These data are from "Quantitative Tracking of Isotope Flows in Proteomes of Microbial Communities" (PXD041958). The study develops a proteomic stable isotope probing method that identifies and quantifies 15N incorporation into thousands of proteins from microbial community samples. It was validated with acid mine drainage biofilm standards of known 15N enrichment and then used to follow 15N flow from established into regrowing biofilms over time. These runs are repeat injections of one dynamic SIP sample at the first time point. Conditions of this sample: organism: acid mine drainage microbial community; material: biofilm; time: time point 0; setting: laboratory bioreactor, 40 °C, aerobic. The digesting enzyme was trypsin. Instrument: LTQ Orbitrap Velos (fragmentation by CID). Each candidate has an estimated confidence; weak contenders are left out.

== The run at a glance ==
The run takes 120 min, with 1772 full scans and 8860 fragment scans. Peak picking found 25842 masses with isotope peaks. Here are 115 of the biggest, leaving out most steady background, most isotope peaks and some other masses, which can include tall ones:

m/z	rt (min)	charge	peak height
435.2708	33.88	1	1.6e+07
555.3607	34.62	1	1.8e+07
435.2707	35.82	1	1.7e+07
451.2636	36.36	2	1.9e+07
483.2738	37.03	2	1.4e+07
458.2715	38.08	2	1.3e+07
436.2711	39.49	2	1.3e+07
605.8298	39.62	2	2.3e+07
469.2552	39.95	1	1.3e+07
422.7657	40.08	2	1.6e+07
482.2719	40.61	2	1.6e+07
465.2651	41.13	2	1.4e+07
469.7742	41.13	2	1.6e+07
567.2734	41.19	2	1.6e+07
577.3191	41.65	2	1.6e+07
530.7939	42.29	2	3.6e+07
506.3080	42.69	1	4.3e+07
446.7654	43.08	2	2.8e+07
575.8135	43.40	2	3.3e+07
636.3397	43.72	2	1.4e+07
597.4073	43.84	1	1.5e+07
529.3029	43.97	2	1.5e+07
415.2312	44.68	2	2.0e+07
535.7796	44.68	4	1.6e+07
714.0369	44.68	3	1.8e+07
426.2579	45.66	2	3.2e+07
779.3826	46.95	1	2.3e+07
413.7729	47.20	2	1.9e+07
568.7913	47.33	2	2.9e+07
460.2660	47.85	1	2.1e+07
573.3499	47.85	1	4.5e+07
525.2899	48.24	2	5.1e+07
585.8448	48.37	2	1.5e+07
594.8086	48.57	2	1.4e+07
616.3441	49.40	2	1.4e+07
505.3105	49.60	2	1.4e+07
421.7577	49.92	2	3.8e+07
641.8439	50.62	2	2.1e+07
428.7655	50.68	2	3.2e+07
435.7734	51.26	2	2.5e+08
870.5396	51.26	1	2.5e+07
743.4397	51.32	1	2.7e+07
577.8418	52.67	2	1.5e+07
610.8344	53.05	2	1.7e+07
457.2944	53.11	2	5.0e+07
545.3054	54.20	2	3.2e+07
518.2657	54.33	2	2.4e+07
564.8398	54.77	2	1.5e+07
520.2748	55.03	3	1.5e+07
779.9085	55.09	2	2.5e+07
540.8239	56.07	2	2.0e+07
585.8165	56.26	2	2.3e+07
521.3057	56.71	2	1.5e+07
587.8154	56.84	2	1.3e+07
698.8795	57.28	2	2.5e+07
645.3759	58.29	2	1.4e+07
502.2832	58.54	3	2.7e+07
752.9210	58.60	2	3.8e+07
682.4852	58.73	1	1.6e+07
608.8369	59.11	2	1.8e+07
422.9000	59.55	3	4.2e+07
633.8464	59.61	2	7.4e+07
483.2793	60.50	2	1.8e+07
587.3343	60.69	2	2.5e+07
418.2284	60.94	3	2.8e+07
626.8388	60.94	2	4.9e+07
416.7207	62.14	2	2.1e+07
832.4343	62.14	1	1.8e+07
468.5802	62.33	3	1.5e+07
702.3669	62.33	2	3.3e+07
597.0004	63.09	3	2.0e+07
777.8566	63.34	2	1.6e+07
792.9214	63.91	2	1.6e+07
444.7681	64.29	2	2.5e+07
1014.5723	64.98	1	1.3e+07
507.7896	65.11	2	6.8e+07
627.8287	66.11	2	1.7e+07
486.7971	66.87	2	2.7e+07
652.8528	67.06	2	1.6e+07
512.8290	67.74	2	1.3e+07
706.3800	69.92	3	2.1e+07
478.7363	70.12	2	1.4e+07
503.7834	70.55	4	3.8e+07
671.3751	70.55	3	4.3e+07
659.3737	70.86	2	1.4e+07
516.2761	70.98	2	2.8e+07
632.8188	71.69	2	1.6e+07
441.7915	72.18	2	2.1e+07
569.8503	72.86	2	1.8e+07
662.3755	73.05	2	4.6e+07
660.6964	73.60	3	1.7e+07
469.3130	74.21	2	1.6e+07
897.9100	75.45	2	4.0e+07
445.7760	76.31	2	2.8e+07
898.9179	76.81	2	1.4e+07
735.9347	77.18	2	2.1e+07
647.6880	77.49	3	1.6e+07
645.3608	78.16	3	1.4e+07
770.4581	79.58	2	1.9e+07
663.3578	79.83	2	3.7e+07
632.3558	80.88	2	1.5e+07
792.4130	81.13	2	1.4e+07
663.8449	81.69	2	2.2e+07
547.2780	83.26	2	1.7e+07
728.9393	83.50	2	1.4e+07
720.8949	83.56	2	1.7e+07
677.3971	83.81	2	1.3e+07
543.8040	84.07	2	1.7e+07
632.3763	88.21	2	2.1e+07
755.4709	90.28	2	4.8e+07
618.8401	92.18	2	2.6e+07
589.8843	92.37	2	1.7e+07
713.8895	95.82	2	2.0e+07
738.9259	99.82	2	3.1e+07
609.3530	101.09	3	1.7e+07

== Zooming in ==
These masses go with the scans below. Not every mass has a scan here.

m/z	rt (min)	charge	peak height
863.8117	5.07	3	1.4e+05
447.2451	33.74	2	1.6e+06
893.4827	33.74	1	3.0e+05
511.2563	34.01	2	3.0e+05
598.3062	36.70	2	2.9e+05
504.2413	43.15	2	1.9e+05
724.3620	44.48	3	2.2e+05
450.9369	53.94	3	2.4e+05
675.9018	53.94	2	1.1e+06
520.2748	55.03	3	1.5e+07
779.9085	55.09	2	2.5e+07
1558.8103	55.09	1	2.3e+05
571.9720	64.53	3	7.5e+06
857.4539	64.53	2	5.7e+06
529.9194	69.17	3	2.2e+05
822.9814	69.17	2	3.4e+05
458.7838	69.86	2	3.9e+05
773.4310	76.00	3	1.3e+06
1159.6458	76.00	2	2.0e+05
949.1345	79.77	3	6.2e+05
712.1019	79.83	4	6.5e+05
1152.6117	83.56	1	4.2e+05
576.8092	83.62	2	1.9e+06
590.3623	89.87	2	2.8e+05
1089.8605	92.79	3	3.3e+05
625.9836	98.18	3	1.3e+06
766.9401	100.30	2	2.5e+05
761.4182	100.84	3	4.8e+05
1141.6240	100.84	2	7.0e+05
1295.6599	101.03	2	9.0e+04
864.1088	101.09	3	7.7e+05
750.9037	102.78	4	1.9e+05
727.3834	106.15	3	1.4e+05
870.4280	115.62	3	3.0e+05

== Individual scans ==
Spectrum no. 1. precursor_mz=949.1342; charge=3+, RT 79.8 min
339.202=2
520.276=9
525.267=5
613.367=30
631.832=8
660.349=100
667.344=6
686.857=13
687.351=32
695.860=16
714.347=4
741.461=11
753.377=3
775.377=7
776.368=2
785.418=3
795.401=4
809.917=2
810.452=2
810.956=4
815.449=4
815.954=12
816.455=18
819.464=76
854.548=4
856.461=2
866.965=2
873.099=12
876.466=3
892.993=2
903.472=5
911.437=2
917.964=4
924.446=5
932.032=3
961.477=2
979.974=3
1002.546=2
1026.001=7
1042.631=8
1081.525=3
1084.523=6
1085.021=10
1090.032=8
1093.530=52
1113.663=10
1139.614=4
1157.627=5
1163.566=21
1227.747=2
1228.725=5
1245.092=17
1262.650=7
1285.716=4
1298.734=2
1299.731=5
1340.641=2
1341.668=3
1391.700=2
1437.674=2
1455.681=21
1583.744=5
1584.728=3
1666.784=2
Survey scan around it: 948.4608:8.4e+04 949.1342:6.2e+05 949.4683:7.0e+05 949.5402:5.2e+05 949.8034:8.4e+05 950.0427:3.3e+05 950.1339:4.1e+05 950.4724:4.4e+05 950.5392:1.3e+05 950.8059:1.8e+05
Best candidate: LDKYFQESCLLDQPYVKDPGMTVR
How sure: 99%
Matched peaks: b3-H2O (339.202); b4 (520.276); y11++ (631.832); y6 (660.349); b5 (667.344); y12-H2O++ (686.857); y12-NH3++ (687.351); y12++ (695.860); y13++ (753.377); y7 (775.377); b6 (795.401); y14++ (809.917); y22+++ (873.099); y8 (903.472); y23+++ (911.437); y16++ (917.964); b7 (924.446); y17++ (961.477); y9 (1002.546); y18++ (1026.001); y19-NH3++ (1081.525); b18-H2O++ (1084.523); b18-NH3++ (1085.021); y19++ (1090.032); b18++ (1093.530); y20++ (1163.566); y21++ (1245.092); y11 (1262.650); b12-H2O (1437.674); b12 (1455.681); b13 (1583.744)

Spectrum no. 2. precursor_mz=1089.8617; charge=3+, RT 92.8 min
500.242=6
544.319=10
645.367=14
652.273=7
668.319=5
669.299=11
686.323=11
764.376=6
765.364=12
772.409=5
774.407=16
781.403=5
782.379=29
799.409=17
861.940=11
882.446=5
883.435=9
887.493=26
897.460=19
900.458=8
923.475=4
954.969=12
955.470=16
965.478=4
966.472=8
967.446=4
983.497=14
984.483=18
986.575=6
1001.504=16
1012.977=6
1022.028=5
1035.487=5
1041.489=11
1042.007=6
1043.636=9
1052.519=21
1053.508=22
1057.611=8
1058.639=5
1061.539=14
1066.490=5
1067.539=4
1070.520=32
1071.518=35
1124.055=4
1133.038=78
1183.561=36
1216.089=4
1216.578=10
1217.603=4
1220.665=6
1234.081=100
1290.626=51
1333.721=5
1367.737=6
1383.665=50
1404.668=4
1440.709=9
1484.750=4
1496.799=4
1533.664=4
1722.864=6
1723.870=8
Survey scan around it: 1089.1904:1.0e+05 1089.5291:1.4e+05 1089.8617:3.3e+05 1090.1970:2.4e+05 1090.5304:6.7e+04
Best candidate: ANNSLWITTSPGDDAPEEFYAVIETPKGSR selected as M+2
How sure: 99%
Matched peaks: b5 (500.242); y5 (544.319); y6 (645.367); b6-H2O (668.319); b6-NH3 (669.299); b6 (686.323); y7 (774.407); b7-H2O (781.403); b7-NH3 (782.379); b7 (799.409); y15++ (861.940); b8-H2O (882.446); b8-NH3 (883.435); y8 (887.493); y16++ (897.460); b8 (900.458); y17++ (954.969); y17++ isotope (955.470); b9-H2O (983.497); b9-NH3 (984.483); y9 (986.575); b9 (1001.504); y10 (1057.611); b10-H2O (1070.520); b10-NH3 (1071.518); y21++ (1133.038); y22++ (1183.561); y11 (1220.665); y23++ (1234.081); y24++ (1290.626); y12 (1367.737); y25++ (1383.665); y15 (1722.864); y15 isotope (1723.870)

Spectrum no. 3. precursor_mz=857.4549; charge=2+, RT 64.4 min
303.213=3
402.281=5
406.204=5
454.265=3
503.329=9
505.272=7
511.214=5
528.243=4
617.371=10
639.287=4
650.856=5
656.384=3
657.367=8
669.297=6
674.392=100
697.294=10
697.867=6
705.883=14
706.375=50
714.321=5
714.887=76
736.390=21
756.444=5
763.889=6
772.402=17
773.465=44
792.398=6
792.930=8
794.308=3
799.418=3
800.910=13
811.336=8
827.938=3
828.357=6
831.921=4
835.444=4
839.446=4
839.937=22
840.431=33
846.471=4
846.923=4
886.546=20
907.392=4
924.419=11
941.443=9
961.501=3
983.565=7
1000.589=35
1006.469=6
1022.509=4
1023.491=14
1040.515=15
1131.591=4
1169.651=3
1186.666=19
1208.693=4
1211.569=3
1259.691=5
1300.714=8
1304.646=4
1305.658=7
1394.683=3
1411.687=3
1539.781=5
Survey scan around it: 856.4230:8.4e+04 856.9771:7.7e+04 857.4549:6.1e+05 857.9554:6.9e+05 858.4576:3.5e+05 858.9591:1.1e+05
Best candidate: IGDQNWNLVGNTVKR
How sure: 99%
Matched peaks: y2 (303.213); y3 (402.281); y4 (503.329); b5-NH3 (511.214); b5 (528.243); y5 (617.371); y11++ (650.856); y6-H2O (656.384); y6-NH3 (657.367); y6 (674.392); b6-NH3 (697.294); y12-H2O++ (705.883); y12-NH3++ (706.375); b6 (714.321); y12++ (714.887); y7-NH3 (756.444); y13-NH3++ (763.889); y13++ (772.402); y7 (773.465); y14-NH3++ (792.398); y14++ (800.910); b7-NH3 (811.336); b7 (828.357); y8 (886.546); b8-NH3 (924.419); b8 (941.443); y9-NH3 (983.565); y9 (1000.589); b9-H2O (1022.509); b9-NH3 (1023.491); b9 (1040.515); y10-NH3 (1169.651); y10 (1186.666); b11 (1211.569); y11 (1300.714); b13-NH3 (1394.683); b13 (1411.687); b14 (1539.781)

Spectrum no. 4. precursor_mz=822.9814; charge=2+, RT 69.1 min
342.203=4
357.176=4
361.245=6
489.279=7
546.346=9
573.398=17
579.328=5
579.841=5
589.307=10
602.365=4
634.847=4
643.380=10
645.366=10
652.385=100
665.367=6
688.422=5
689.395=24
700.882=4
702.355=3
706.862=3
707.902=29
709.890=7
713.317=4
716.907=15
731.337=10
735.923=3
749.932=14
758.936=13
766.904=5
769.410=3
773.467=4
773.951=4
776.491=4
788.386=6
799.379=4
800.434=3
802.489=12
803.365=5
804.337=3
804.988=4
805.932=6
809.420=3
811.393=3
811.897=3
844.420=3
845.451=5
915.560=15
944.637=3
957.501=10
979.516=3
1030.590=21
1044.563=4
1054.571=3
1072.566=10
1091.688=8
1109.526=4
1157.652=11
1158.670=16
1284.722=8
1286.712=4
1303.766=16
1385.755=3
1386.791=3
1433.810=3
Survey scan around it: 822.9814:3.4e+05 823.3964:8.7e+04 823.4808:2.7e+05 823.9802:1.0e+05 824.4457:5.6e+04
Best candidate: VIEPDFKKDLVTLK
How sure: 99%
Matched peaks: b3 (342.203); y3 (361.245); y9++ (546.346); y5 (573.398); y11-H2O++ (643.380); y11++ (652.385); y6 (688.422); y12-H2O++ (707.902); y12++ (716.907); b13++ (749.932); b9 (1072.566); y9 (1091.688); b11 (1284.722); y11 (1303.766)

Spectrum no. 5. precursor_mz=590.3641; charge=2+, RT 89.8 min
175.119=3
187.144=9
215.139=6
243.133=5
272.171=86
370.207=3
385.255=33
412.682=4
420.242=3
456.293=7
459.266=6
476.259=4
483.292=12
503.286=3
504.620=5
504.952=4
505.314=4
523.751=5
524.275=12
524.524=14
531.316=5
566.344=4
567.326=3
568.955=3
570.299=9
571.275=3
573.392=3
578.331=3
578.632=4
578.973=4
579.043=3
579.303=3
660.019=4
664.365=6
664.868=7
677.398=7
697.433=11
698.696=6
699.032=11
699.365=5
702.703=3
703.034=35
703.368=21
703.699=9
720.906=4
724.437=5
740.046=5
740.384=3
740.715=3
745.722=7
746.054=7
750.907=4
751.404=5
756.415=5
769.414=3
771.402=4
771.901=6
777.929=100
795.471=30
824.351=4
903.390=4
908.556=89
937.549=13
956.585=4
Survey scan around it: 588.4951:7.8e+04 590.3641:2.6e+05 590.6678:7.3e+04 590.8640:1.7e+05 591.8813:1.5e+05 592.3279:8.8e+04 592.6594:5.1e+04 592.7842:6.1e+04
Best candidate: GIQAILQAIPR
How sure: 99%
Matched peaks: y1 (175.119); y2 (272.171); b4 (370.207); y3 (385.255); y4 (456.293); b5 (483.292); y9++ (505.314); y5-NH3 (567.326); y6 (697.433); b7 (724.437); b8 (795.471); b9 (908.556)

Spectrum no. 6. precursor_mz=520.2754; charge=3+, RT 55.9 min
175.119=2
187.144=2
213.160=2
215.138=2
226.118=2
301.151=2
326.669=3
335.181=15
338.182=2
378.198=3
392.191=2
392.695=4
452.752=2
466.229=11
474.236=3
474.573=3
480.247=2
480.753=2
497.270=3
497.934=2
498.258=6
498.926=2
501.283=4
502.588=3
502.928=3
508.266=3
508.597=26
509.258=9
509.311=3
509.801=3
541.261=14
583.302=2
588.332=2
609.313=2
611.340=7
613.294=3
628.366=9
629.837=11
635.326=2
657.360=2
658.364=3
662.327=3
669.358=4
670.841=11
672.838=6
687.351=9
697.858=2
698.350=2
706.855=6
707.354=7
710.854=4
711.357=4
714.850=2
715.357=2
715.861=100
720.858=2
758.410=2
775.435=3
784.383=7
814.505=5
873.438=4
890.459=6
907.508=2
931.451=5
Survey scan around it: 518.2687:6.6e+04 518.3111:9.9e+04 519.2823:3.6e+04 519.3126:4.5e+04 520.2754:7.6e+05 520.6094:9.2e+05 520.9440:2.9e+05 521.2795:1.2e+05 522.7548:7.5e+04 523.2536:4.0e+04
Best candidate: KGDTILFDKYSGSK
How sure: 99%
Matched peaks: int TI-CO (187.144); int TI (215.138); b3 (301.151); y6-NH3++ (326.669); y6++ (335.181); y4 (378.198); y7++ (392.695); y8++ (466.229); b5-H2O (497.270); b5-NH3 (498.258); y5 (541.261); b6-NH3 (611.340); b6 (628.366); y11++ (629.837); y6 (669.358); y12++ (687.351); b13-NH3++ (698.350); b13++ (706.855); y13-NH3++ (707.354); y13++ (715.861); b7-NH3 (758.410); b7 (775.435); y7 (784.383); b8-NH3 (873.438); b8 (890.459); y8 (931.451)

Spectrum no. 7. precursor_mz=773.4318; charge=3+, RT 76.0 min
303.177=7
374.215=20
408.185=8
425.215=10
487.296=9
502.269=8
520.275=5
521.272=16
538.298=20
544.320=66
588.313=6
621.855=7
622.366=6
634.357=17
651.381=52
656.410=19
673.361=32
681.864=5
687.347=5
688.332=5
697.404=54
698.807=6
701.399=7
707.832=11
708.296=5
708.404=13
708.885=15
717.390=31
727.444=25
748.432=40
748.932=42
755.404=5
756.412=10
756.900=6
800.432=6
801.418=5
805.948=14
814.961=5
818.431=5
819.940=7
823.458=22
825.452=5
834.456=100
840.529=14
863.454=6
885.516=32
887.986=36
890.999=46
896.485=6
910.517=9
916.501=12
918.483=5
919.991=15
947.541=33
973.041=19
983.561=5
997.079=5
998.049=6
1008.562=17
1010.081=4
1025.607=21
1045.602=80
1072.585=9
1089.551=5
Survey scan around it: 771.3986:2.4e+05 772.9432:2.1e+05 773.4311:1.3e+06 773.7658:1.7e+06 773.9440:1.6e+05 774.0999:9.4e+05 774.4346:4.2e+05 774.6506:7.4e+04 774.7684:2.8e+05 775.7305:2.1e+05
Best candidate: NNPVLIGDPGVGKTAIVEGLAQR
How sure: 99%
Matched peaks: y2 (303.177); y3 (374.215); b4-NH3 (408.185); b4 (425.215); y4 (487.296); b5-NH3 (521.272); b5 (538.298); y5 (544.320); y12++ (621.855); b6-NH3 (634.357); b6 (651.381); y6 (673.361); y21+++ (697.404); b7 (708.404); b15++ (717.390); y15++ (748.432); y15++ isotope (748.932); y7-NH3 (755.404); y16++ (805.948); b17-NH3++ (814.961); b17++ (823.458); y17-H2O++ (825.452); y17++ (834.456); y8 (885.516); b18++ (887.986); y18++ (890.999); b19++ (916.501); y19++ (947.541); b20++ (973.041); y20++ (997.079); b21++ (1008.562); y21++ (1045.602); b22++ (1072.585)

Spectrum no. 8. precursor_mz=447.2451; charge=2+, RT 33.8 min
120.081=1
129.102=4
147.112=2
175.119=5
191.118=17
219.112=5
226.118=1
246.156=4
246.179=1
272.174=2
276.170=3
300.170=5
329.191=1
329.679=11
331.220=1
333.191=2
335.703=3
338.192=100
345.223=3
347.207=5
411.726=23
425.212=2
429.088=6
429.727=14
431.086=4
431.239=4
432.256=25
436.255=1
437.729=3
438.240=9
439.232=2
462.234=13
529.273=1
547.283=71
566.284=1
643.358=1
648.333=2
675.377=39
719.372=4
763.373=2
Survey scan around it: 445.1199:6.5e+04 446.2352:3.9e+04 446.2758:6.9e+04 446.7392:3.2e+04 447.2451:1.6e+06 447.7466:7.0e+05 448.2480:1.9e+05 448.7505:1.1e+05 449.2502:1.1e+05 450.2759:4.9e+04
Best candidate: AFKDSVAR
How sure: 99%
Matched peaks: imm. F (120.081); y1 (175.119); a2 (191.118); b2 (219.112); y2 (246.156); int FK (276.170); y6-NH3++ (329.679); y6++ (338.192); y3 (345.223); b3 (347.207); y7++ (411.726); y4 (432.256); prec-H2O++ (438.240); b4 (462.234); y5-H2O (529.273); y5 (547.283); b6 (648.333); y6 (675.377); b7 (719.372)

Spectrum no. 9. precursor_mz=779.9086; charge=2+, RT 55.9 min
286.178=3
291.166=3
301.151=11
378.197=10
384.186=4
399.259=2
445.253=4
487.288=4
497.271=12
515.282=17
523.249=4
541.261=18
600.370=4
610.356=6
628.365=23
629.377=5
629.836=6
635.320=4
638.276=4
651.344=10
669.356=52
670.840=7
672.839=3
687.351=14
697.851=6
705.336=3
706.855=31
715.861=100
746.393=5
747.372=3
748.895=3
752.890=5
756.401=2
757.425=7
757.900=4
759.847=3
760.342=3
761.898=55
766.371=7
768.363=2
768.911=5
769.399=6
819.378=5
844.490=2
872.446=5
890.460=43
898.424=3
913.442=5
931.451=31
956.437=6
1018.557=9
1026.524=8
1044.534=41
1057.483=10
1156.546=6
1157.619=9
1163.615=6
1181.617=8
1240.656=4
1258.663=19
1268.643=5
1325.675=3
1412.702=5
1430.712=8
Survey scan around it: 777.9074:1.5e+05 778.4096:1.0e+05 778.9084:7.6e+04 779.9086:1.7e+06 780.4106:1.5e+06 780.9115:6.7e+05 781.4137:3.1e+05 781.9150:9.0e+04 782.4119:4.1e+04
Same neutral mass as scan 6, in a different charge state and at about the same time. Shared peaks include that scan's b13++, y4, y5, y6, y8, y11++, y12++ and y13++.
Best candidate: KGDTILFDKYSGSK
How sure: 99%
Matched peaks: y3 (291.166); b3 (301.151); y4 (378.197); b4-H2O (384.186); a5 (487.288); b5-H2O (497.271); b5 (515.282); y5-H2O (523.249); y5 (541.261); a6 (600.370); b6-H2O (610.356); b6 (628.365); y11++ (629.836); y6-H2O (651.344); y6 (669.356); y12++ (687.351); b13-H2O++ (697.851); b13++ (706.855); y13++ (715.861); b7-H2O (757.425); y7-H2O (766.371); b8-H2O (872.446); b8 (890.460); y8-H2O (913.442); y8 (931.451); b9 (1018.557); y9-H2O (1026.524); y9 (1044.534); y10 (1157.619); b10-H2O (1163.615); b10 (1181.617); y11-H2O (1240.656); y11 (1258.663); b11 (1268.643); b12 (1325.675); b13 (1412.702); y13 (1430.712)

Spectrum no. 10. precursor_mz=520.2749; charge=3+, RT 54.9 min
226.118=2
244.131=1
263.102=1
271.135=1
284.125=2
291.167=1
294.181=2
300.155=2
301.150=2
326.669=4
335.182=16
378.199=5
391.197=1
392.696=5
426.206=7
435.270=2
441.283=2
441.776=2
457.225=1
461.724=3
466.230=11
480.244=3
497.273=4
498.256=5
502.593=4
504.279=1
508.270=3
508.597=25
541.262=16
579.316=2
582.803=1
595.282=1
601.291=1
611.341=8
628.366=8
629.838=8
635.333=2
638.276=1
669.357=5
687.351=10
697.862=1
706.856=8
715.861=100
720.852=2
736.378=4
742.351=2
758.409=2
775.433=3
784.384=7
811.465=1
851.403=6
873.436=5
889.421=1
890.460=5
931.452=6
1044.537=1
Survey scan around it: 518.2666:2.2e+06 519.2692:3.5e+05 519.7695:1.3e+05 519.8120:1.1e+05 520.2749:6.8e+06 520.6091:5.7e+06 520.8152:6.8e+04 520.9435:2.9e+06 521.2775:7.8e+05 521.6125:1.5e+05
Same neutral mass as scan 9, in a different charge state. The peaks in common include scan 9's y4, y5, y6, y8, y9, y11++, y12++ and y13++.
Best candidate: KGDTILFDKYSGSK
How sure: 99%
Matched peaks: int DK (244.131); int FD (263.102); y5++ (271.135); b3-NH3 (284.125); y3 (291.167); b3 (301.150); y6-NH3++ (326.669); y6++ (335.182); y4 (378.199); int FDK (391.197); y7++ (392.696); y8-H2O++ (457.225); y8++ (466.230); b5-H2O (497.273); b5-NH3 (498.256); int LFDK (504.279); y5 (541.262); y10++ (579.316); b10-NH3++ (582.803); b6-NH3 (611.341); b6 (628.366); y11++ (629.838); y6 (669.357); y12++ (687.351); b13++ (706.856); y13++ (715.861); b7-NH3 (758.409); b7 (775.433); y7 (784.384); b8-NH3 (873.436); b8 (890.460); y8 (931.452); y9 (1044.537)

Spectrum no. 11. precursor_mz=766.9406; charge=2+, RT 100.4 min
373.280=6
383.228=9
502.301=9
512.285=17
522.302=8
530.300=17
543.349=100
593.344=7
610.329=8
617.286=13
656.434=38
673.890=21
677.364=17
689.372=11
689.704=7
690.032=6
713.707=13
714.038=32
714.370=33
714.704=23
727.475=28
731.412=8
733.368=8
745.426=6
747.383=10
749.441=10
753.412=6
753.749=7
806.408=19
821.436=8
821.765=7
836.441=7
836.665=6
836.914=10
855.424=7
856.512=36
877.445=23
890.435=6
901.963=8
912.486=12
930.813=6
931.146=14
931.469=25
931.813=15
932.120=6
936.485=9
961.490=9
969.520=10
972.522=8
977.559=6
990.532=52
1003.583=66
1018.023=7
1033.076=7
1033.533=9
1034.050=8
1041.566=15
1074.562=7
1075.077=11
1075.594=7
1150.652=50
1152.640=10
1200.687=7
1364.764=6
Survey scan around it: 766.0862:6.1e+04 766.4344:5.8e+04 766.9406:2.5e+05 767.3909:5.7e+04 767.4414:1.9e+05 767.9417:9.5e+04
Best candidate: APTLFFEALPLSVK
How sure: 99%
Matched peaks: b4 (383.228); y9++ (502.301); b5-H2O (512.285); b5 (530.300); y5 (543.349); y6 (656.434); y12-H2O++ (673.890); b6 (677.364); y7 (727.475); y13++ (731.412); b7 (806.408); y8 (856.512); b8 (877.445); b9-H2O (972.522); b9 (990.532); y9 (1003.583); y10 (1150.652)

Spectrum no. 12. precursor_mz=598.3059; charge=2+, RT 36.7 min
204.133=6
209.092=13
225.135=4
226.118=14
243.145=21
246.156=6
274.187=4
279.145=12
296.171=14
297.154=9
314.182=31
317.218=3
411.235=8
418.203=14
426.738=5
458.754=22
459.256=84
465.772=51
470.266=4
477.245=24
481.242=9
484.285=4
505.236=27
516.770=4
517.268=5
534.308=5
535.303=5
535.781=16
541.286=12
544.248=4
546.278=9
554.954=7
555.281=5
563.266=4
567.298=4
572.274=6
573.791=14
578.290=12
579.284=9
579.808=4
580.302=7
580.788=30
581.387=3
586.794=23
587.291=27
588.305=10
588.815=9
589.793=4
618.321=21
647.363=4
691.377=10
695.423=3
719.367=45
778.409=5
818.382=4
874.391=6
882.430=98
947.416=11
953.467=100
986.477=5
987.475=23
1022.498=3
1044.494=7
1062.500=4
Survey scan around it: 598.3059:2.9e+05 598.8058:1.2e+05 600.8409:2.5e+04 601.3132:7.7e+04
Best candidate: NKAYTLSGGER
How sure: 99%
Matched peaks: b2-H2O (225.135); b2-NH3 (226.118); b2 (243.145); b3-H2O (296.171); b3-NH3 (297.154); b3 (314.182); y4 (418.203); b4 (477.245); y5 (505.236); y10++ (541.286); b5 (578.290); prec-NH3++ (589.793); y6 (618.321); b6 (691.377); y7 (719.367); b7 (778.409); y8 (882.430); y9 (953.467)

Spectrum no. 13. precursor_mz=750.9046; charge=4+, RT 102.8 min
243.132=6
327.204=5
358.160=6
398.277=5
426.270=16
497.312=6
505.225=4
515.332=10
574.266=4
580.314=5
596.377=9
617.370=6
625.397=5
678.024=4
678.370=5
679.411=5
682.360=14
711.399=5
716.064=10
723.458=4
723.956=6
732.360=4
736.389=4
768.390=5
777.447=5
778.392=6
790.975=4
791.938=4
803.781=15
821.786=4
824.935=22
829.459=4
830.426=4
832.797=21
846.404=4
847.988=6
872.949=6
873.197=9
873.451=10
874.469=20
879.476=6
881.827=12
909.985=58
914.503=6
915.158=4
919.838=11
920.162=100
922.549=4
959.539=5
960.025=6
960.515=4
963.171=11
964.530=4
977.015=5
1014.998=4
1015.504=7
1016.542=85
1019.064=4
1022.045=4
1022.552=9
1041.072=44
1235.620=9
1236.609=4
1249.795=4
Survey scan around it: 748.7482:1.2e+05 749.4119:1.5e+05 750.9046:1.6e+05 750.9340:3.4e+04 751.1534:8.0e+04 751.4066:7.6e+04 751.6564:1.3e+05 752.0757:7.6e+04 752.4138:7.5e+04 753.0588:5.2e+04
Best candidate: unidentified

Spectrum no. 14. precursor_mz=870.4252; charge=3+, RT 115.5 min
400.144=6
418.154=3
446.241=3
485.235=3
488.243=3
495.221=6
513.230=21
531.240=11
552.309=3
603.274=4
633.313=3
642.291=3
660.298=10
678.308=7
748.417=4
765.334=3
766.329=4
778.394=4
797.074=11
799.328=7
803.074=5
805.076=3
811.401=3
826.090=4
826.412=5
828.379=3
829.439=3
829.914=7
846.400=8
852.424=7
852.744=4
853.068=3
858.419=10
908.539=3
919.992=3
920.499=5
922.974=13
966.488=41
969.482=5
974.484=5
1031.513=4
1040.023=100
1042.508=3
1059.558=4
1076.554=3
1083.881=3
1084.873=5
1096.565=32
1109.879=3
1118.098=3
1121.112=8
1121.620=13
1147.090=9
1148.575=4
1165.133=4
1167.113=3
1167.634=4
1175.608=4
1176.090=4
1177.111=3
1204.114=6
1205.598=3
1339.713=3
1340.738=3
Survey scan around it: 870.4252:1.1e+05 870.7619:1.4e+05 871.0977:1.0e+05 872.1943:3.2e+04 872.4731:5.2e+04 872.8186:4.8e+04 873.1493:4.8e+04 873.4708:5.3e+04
Best candidate: DSGGTIFSVSDEEILEAYHLLASR
How sure: 90%
Matched peaks: b5-H2O (400.144); b5 (418.154); b6-H2O (513.230); b6 (531.240); b7-H2O (660.298); b7 (678.308); b8 (765.334); y22+++ (803.074); y14++ (829.914); b9-H2O (846.400); y16++ (922.974); y17++ (966.488); y18-NH3++ (1031.513); y18++ (1040.023); y9 (1059.558); y19++ (1096.565); y20++ (1147.090); y21++ (1175.608); y22++ (1204.114)

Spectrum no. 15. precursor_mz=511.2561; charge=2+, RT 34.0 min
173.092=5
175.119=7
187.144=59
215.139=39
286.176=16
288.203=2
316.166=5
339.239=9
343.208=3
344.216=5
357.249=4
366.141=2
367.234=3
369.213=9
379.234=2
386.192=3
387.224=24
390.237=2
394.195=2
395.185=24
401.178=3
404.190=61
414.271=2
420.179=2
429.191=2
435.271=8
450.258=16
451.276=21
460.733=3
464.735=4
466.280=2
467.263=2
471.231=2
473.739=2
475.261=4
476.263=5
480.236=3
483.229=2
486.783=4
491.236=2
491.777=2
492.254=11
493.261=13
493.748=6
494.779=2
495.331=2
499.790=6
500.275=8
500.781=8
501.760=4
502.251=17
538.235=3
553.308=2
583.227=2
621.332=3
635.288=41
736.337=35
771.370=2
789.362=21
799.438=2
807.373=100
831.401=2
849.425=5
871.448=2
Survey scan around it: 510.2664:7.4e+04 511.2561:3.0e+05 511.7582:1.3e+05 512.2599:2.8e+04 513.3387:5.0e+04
Best candidate: TLATPHGGGGPG
How sure: 99%
Matched peaks: y2 (173.092); a2 (187.144); b2 (215.139); b3 (286.176); b4-H2O (369.213); b4 (387.224); y10-H2O++ (395.185); y6 (401.178); y10++ (404.190); y11++ (460.733); b11-H2O++ (464.735); b11++ (473.739); prec-H2O++ (502.251); y7 (538.235); b6 (621.332); y8 (635.288); y9 (736.337); y10-H2O (789.362); y10 (807.373); b10-H2O (831.401); b10 (849.425)

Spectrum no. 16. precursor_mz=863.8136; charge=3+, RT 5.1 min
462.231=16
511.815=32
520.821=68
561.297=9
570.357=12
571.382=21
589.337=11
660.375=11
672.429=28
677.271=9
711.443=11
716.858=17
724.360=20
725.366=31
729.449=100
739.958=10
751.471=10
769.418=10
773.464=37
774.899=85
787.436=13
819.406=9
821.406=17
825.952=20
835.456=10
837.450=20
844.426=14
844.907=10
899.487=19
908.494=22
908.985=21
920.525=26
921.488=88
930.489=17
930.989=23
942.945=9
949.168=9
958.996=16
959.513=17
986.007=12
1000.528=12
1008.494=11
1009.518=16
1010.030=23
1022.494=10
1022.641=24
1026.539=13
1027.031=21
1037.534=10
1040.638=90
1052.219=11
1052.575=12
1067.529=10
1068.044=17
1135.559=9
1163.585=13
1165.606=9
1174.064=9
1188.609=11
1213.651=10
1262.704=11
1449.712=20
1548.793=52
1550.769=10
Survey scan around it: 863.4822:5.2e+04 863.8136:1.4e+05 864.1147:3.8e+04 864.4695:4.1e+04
Best candidate: ISFLQAIFGDEVEVPTLGTPLTLK selected as M+1
How sure: 90%
Matched peaks: y10-H2O++ (511.815); y10++ (520.821); y11++ (570.357); y5 (571.382); b5 (589.337); b6 (660.375); y6 (672.429); y7-H2O (711.443); y7 (729.449); b7 (773.464); y16-H2O++ (825.952); y17-H2O++ (899.487); y17++ (908.494); b8 (920.525); y10 (1040.638); b13 (1449.712); b14 (1548.793)

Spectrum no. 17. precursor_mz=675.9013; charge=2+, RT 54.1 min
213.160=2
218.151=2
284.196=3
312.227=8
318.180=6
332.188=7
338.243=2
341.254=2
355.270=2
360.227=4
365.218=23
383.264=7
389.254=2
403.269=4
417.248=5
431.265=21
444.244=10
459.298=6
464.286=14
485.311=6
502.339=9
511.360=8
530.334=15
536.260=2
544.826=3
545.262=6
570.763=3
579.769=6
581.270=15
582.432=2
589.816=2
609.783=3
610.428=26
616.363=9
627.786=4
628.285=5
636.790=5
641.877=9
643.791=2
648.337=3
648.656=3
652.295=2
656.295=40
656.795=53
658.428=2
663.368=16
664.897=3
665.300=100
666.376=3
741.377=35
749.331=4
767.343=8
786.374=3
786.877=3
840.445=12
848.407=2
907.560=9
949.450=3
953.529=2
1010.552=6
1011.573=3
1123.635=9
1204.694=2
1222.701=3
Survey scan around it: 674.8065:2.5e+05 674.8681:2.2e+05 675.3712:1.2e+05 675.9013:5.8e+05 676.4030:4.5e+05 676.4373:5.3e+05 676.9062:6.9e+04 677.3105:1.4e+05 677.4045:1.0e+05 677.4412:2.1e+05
Best candidate: KVIGLVPAEPAEK
How sure: 99%
Matched peaks: int IGL (284.196); b3 (341.254); int VIGL (383.264); y4 (444.244); b5 (511.360); a6 (582.432); b6 (610.428); y7 (741.377); y8 (840.445); b9 (907.560); y9 (953.529); y10 (1010.552); y11 (1123.635); b12 (1204.694); y12 (1222.701)

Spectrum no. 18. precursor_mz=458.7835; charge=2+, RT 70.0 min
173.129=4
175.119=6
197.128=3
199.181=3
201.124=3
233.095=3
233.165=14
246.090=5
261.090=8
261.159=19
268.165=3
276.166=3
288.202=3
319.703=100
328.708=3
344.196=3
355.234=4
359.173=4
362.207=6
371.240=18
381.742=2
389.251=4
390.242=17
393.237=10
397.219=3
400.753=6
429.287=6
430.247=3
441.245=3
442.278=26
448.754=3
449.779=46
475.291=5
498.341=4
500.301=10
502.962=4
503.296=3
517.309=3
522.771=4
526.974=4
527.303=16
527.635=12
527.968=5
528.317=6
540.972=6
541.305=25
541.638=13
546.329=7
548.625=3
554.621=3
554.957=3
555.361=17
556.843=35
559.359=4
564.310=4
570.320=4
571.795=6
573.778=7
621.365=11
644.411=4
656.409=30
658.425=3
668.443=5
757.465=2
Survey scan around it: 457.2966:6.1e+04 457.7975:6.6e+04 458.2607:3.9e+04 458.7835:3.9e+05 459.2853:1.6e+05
Best candidate: LFTLAPVR
How sure: 70%
Matched peaks: y1 (175.119); int PV (197.128); a2 (233.165); b2 (261.159); int APV (268.165); y6-H2O++ (319.703); y6++ (328.708); b3-H2O (344.196); b3 (362.207); y3 (371.240); y7-H2O++ (393.237); y4 (442.278); prec-H2O++ (449.779); b4 (475.291); b5-H2O (528.317); b5 (546.329); y5 (555.361); y6 (656.409)

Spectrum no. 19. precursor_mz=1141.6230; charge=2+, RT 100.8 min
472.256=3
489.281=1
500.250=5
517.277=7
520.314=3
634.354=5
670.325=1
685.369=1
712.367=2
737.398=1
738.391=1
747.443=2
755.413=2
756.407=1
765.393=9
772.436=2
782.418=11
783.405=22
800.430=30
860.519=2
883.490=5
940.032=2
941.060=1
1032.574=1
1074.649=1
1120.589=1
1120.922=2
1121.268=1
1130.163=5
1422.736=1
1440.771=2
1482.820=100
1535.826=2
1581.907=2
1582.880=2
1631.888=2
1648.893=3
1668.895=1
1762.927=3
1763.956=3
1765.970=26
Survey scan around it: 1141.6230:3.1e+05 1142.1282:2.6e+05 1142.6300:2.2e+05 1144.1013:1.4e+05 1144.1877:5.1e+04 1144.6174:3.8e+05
Best candidate: FAANLPSVPPDELALLNPYLK
How sure: 99%
Matched peaks: a5 (489.281); b5-NH3 (500.250); b5 (517.277); y4 (520.314); y5 (634.354); y6 (747.443); a8 (772.436); b8-H2O (782.418); b8-NH3 (783.405); b8 (800.430); y7 (860.519); y16++ (883.490); y17++ (940.032); y19++ (1032.574); b14 (1422.736); y13 (1482.820); b15 (1535.826); y14 (1581.907); b16-NH3 (1631.888); b16 (1648.893); b17 (1762.927); y16 (1765.970)

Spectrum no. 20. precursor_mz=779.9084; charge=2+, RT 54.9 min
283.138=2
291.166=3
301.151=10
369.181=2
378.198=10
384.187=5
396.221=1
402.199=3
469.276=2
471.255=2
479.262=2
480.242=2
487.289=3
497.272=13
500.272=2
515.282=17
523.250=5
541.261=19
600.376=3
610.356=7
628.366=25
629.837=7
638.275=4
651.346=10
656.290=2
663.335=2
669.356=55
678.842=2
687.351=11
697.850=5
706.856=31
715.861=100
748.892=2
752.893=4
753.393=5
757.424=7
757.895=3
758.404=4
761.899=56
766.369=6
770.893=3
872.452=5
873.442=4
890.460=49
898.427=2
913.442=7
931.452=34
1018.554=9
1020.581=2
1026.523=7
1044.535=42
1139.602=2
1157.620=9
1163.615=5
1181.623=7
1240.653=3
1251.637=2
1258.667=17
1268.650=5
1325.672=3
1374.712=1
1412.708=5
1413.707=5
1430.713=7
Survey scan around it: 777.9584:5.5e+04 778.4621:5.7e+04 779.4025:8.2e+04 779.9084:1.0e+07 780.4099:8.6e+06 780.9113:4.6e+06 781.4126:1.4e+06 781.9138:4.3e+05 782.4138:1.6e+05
The same precursor as scan 9. Recurring here: scan 9's y8, y9, y10, y11, y11++, y12++, y13 and y13++.
Best candidate: KGDTILFDKYSGSK
How sure: 99%
Matched peaks: b3-H2O (283.138); y3 (291.166); b3 (301.151); y4 (378.198); b4-H2O (384.187); b4 (402.199); a5 (487.289); b5-H2O (497.272); b5 (515.282); y5-H2O (523.250); y5 (541.261); b6-H2O (610.356); b6 (628.366); y11++ (629.837); y6-H2O (651.346); b12++ (663.335); y6 (669.356); y12-NH3++ (678.842); y12++ (687.351); b13-H2O++ (697.850); b13++ (706.856); y13++ (715.861); b7-H2O (757.424); b7-NH3 (758.404); y7-H2O (766.369); b8-H2O (872.452); b8-NH3 (873.442); b8 (890.460); y8-H2O (913.442); y8 (931.452); b9 (1018.554); y9-H2O (1026.523); y9 (1044.535); y10-H2O (1139.602); y10 (1157.620); b10-H2O (1163.615); b10 (1181.623); y11-H2O (1240.653); y11 (1258.667); b11 (1268.650); b12 (1325.672); b13 (1412.708); b13 isotope (1413.707); y13 (1430.713)

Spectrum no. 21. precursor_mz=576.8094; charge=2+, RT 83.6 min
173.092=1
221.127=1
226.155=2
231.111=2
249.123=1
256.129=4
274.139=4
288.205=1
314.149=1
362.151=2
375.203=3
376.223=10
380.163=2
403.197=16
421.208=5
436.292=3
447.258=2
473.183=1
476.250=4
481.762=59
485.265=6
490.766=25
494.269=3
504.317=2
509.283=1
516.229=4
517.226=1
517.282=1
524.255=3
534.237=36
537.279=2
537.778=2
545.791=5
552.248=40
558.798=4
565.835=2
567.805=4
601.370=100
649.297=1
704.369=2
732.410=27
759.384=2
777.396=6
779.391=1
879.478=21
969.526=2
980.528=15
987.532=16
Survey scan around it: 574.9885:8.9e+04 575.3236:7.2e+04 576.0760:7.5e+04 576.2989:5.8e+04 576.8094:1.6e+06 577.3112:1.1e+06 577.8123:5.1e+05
Best candidate: TATFMPKPLF
How sure: 99%
Matched peaks: b2 (173.092); int TF-CO (221.127); int PK (226.155); int TF-H2O (231.111); int TF (249.123); b3-H2O (256.129); b3 (274.139); int TFM-H2O (362.151); y3 (376.223); int TFM (380.163); b4-H2O (403.197); b4 (421.208); int PKPL (436.292); y8-H2O++ (481.762); b9-H2O++ (485.265); y8++ (490.766); b9++ (494.269); y4 (504.317); y9-H2O++ (517.282); a5 (524.255); b5-H2O (534.237); b5 (552.248); prec-H2O++ (567.805); y5 (601.370); b6 (649.297); y6 (732.410); b7-H2O (759.384); b7 (777.396); y7 (879.478); b9-H2O (969.526); y8 (980.528); b9 (987.532)

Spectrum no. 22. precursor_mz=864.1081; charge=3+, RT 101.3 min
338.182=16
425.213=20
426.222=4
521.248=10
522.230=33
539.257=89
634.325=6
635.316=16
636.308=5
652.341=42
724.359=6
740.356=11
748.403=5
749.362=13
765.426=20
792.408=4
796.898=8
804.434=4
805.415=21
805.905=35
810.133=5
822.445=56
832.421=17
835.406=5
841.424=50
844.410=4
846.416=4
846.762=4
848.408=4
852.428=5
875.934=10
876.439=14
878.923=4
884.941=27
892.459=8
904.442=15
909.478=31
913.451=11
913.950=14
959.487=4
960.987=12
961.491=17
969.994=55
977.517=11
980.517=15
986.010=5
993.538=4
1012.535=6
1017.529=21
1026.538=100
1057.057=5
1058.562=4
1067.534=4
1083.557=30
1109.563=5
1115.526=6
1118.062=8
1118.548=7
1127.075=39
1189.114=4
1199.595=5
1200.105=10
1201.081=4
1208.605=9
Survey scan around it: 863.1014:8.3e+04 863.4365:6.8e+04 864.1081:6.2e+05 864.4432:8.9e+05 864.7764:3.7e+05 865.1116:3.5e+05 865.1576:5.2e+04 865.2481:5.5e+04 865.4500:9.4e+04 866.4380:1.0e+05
Best candidate: SFALGPTHEEVVTELASGLLNSYR
How sure: 90%
Matched peaks: y2 (338.182); y3 (425.213); y4-H2O (521.248); y4-NH3 (522.230); y4 (539.257); b12++ (634.325); y5-NH3 (635.316); y5 (652.341); b14-H2O++ (740.356); y6-NH3 (748.403); b14++ (749.362); y6 (765.426); b15-H2O++ (796.898); y7-H2O (804.434); y7-NH3 (805.415); b15++ (805.905); y7 (822.445); b16-H2O++ (832.421); b16++ (841.424); b17-H2O++ (875.934); b17-H2O++ isotope (876.439); b17++ (884.941); y8-NH3 (892.459); b18-H2O++ (904.442); y8 (909.478); b18++ (913.451); b18++ isotope (913.950); b19-H2O++ (960.987); b19-H2O++ isotope (961.491); b19++ (969.994); y9 (980.517); b20-H2O++ (1017.529); b20++ (1026.538); b21++ (1083.557); b22-H2O++ (1118.062); b22++ (1127.075); b23-H2O++ (1199.595); b23-H2O++ isotope (1200.105); b23++ (1208.605)

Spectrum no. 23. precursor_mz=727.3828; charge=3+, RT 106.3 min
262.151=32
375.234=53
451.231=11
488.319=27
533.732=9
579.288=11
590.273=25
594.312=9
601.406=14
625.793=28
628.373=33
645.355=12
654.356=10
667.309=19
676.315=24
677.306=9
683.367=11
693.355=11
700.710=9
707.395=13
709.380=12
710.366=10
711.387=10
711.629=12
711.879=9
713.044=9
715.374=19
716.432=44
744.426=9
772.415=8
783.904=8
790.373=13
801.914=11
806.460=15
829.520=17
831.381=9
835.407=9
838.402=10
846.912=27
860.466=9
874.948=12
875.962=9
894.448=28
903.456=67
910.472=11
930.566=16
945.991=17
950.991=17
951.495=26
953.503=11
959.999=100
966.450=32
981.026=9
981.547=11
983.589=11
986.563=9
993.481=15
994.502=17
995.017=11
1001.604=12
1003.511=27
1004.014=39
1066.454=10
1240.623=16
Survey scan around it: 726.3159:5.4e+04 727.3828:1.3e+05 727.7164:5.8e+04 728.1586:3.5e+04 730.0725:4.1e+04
Best candidate: ASFHPENDPALATLDLLLSR
How sure: 99%
Matched peaks: y2 (262.151); y3 (375.234); y4 (488.319); b10++ (533.732); b11++ (590.273); y5 (601.406); b12++ (625.793); b13-H2O++ (667.309); b13++ (676.315); y6 (716.432); b15++ (790.373); y7 (829.520); b16-NH3++ (838.402); b16++ (846.912); y16-H2O++ (860.466); b17-H2O++ (894.448); b17++ (903.456); y8 (930.566); b18-H2O++ (950.991); b18-NH3++ (951.495); b18++ (959.999); y9-H2O (983.589); b19-H2O++ (994.502); b19-NH3++ (995.017); y9 (1001.604); b19++ (1003.511); b19++ isotope (1004.014); b10 (1066.454)

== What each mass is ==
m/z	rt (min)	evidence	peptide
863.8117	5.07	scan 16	ISFLQAIFGDEVEVPTLGTPLTLK selected as M+1
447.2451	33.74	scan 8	AFKDSVAR
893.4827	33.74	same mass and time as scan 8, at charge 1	AFKDSVAR
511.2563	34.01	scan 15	TLATPHGGGGPG
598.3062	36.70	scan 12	NKAYTLSGGER
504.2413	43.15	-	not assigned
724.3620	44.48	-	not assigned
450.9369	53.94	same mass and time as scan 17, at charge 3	KVIGLVPAEPAEK
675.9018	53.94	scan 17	KVIGLVPAEPAEK
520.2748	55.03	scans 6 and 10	KGDTILFDKYSGSK
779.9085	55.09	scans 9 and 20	KGDTILFDKYSGSK
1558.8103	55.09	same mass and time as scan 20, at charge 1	KGDTILFDKYSGSK
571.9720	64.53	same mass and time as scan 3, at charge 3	IGDQNWNLVGNTVKR
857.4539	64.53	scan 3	IGDQNWNLVGNTVKR
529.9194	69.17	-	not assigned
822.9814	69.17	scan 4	VIEPDFKKDLVTLK
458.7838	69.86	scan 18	LFTLAPVR (uncertain)
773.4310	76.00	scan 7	NNPVLIGDPGVGKTAIVEGLAQR
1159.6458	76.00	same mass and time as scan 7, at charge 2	NNPVLIGDPGVGKTAIVEGLAQR
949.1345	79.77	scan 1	LDKYFQESCLLDQPYVKDPGMTVR
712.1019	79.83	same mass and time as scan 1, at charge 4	LDKYFQESCLLDQPYVKDPGMTVR
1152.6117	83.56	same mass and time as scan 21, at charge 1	TATFMPKPLF
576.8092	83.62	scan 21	TATFMPKPLF
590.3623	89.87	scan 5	GIQAILQAIPR
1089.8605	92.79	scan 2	ANNSLWITTSPGDDAPEEFYAVIETPKGSR selected as M+2
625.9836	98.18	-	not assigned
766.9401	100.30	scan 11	APTLFFEALPLSVK
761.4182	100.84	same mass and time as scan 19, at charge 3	FAANLPSVPPDELALLNPYLK
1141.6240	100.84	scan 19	FAANLPSVPPDELALLNPYLK
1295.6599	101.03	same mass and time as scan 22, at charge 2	SFALGPTHEEVVTELASGLLNSYR
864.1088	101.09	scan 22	SFALGPTHEEVVTELASGLLNSYR
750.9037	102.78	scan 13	not assigned
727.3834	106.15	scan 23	ASFHPENDPALATLDLLLSR
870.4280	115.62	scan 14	DSGGTIFSVSDEEILEAYHLLASR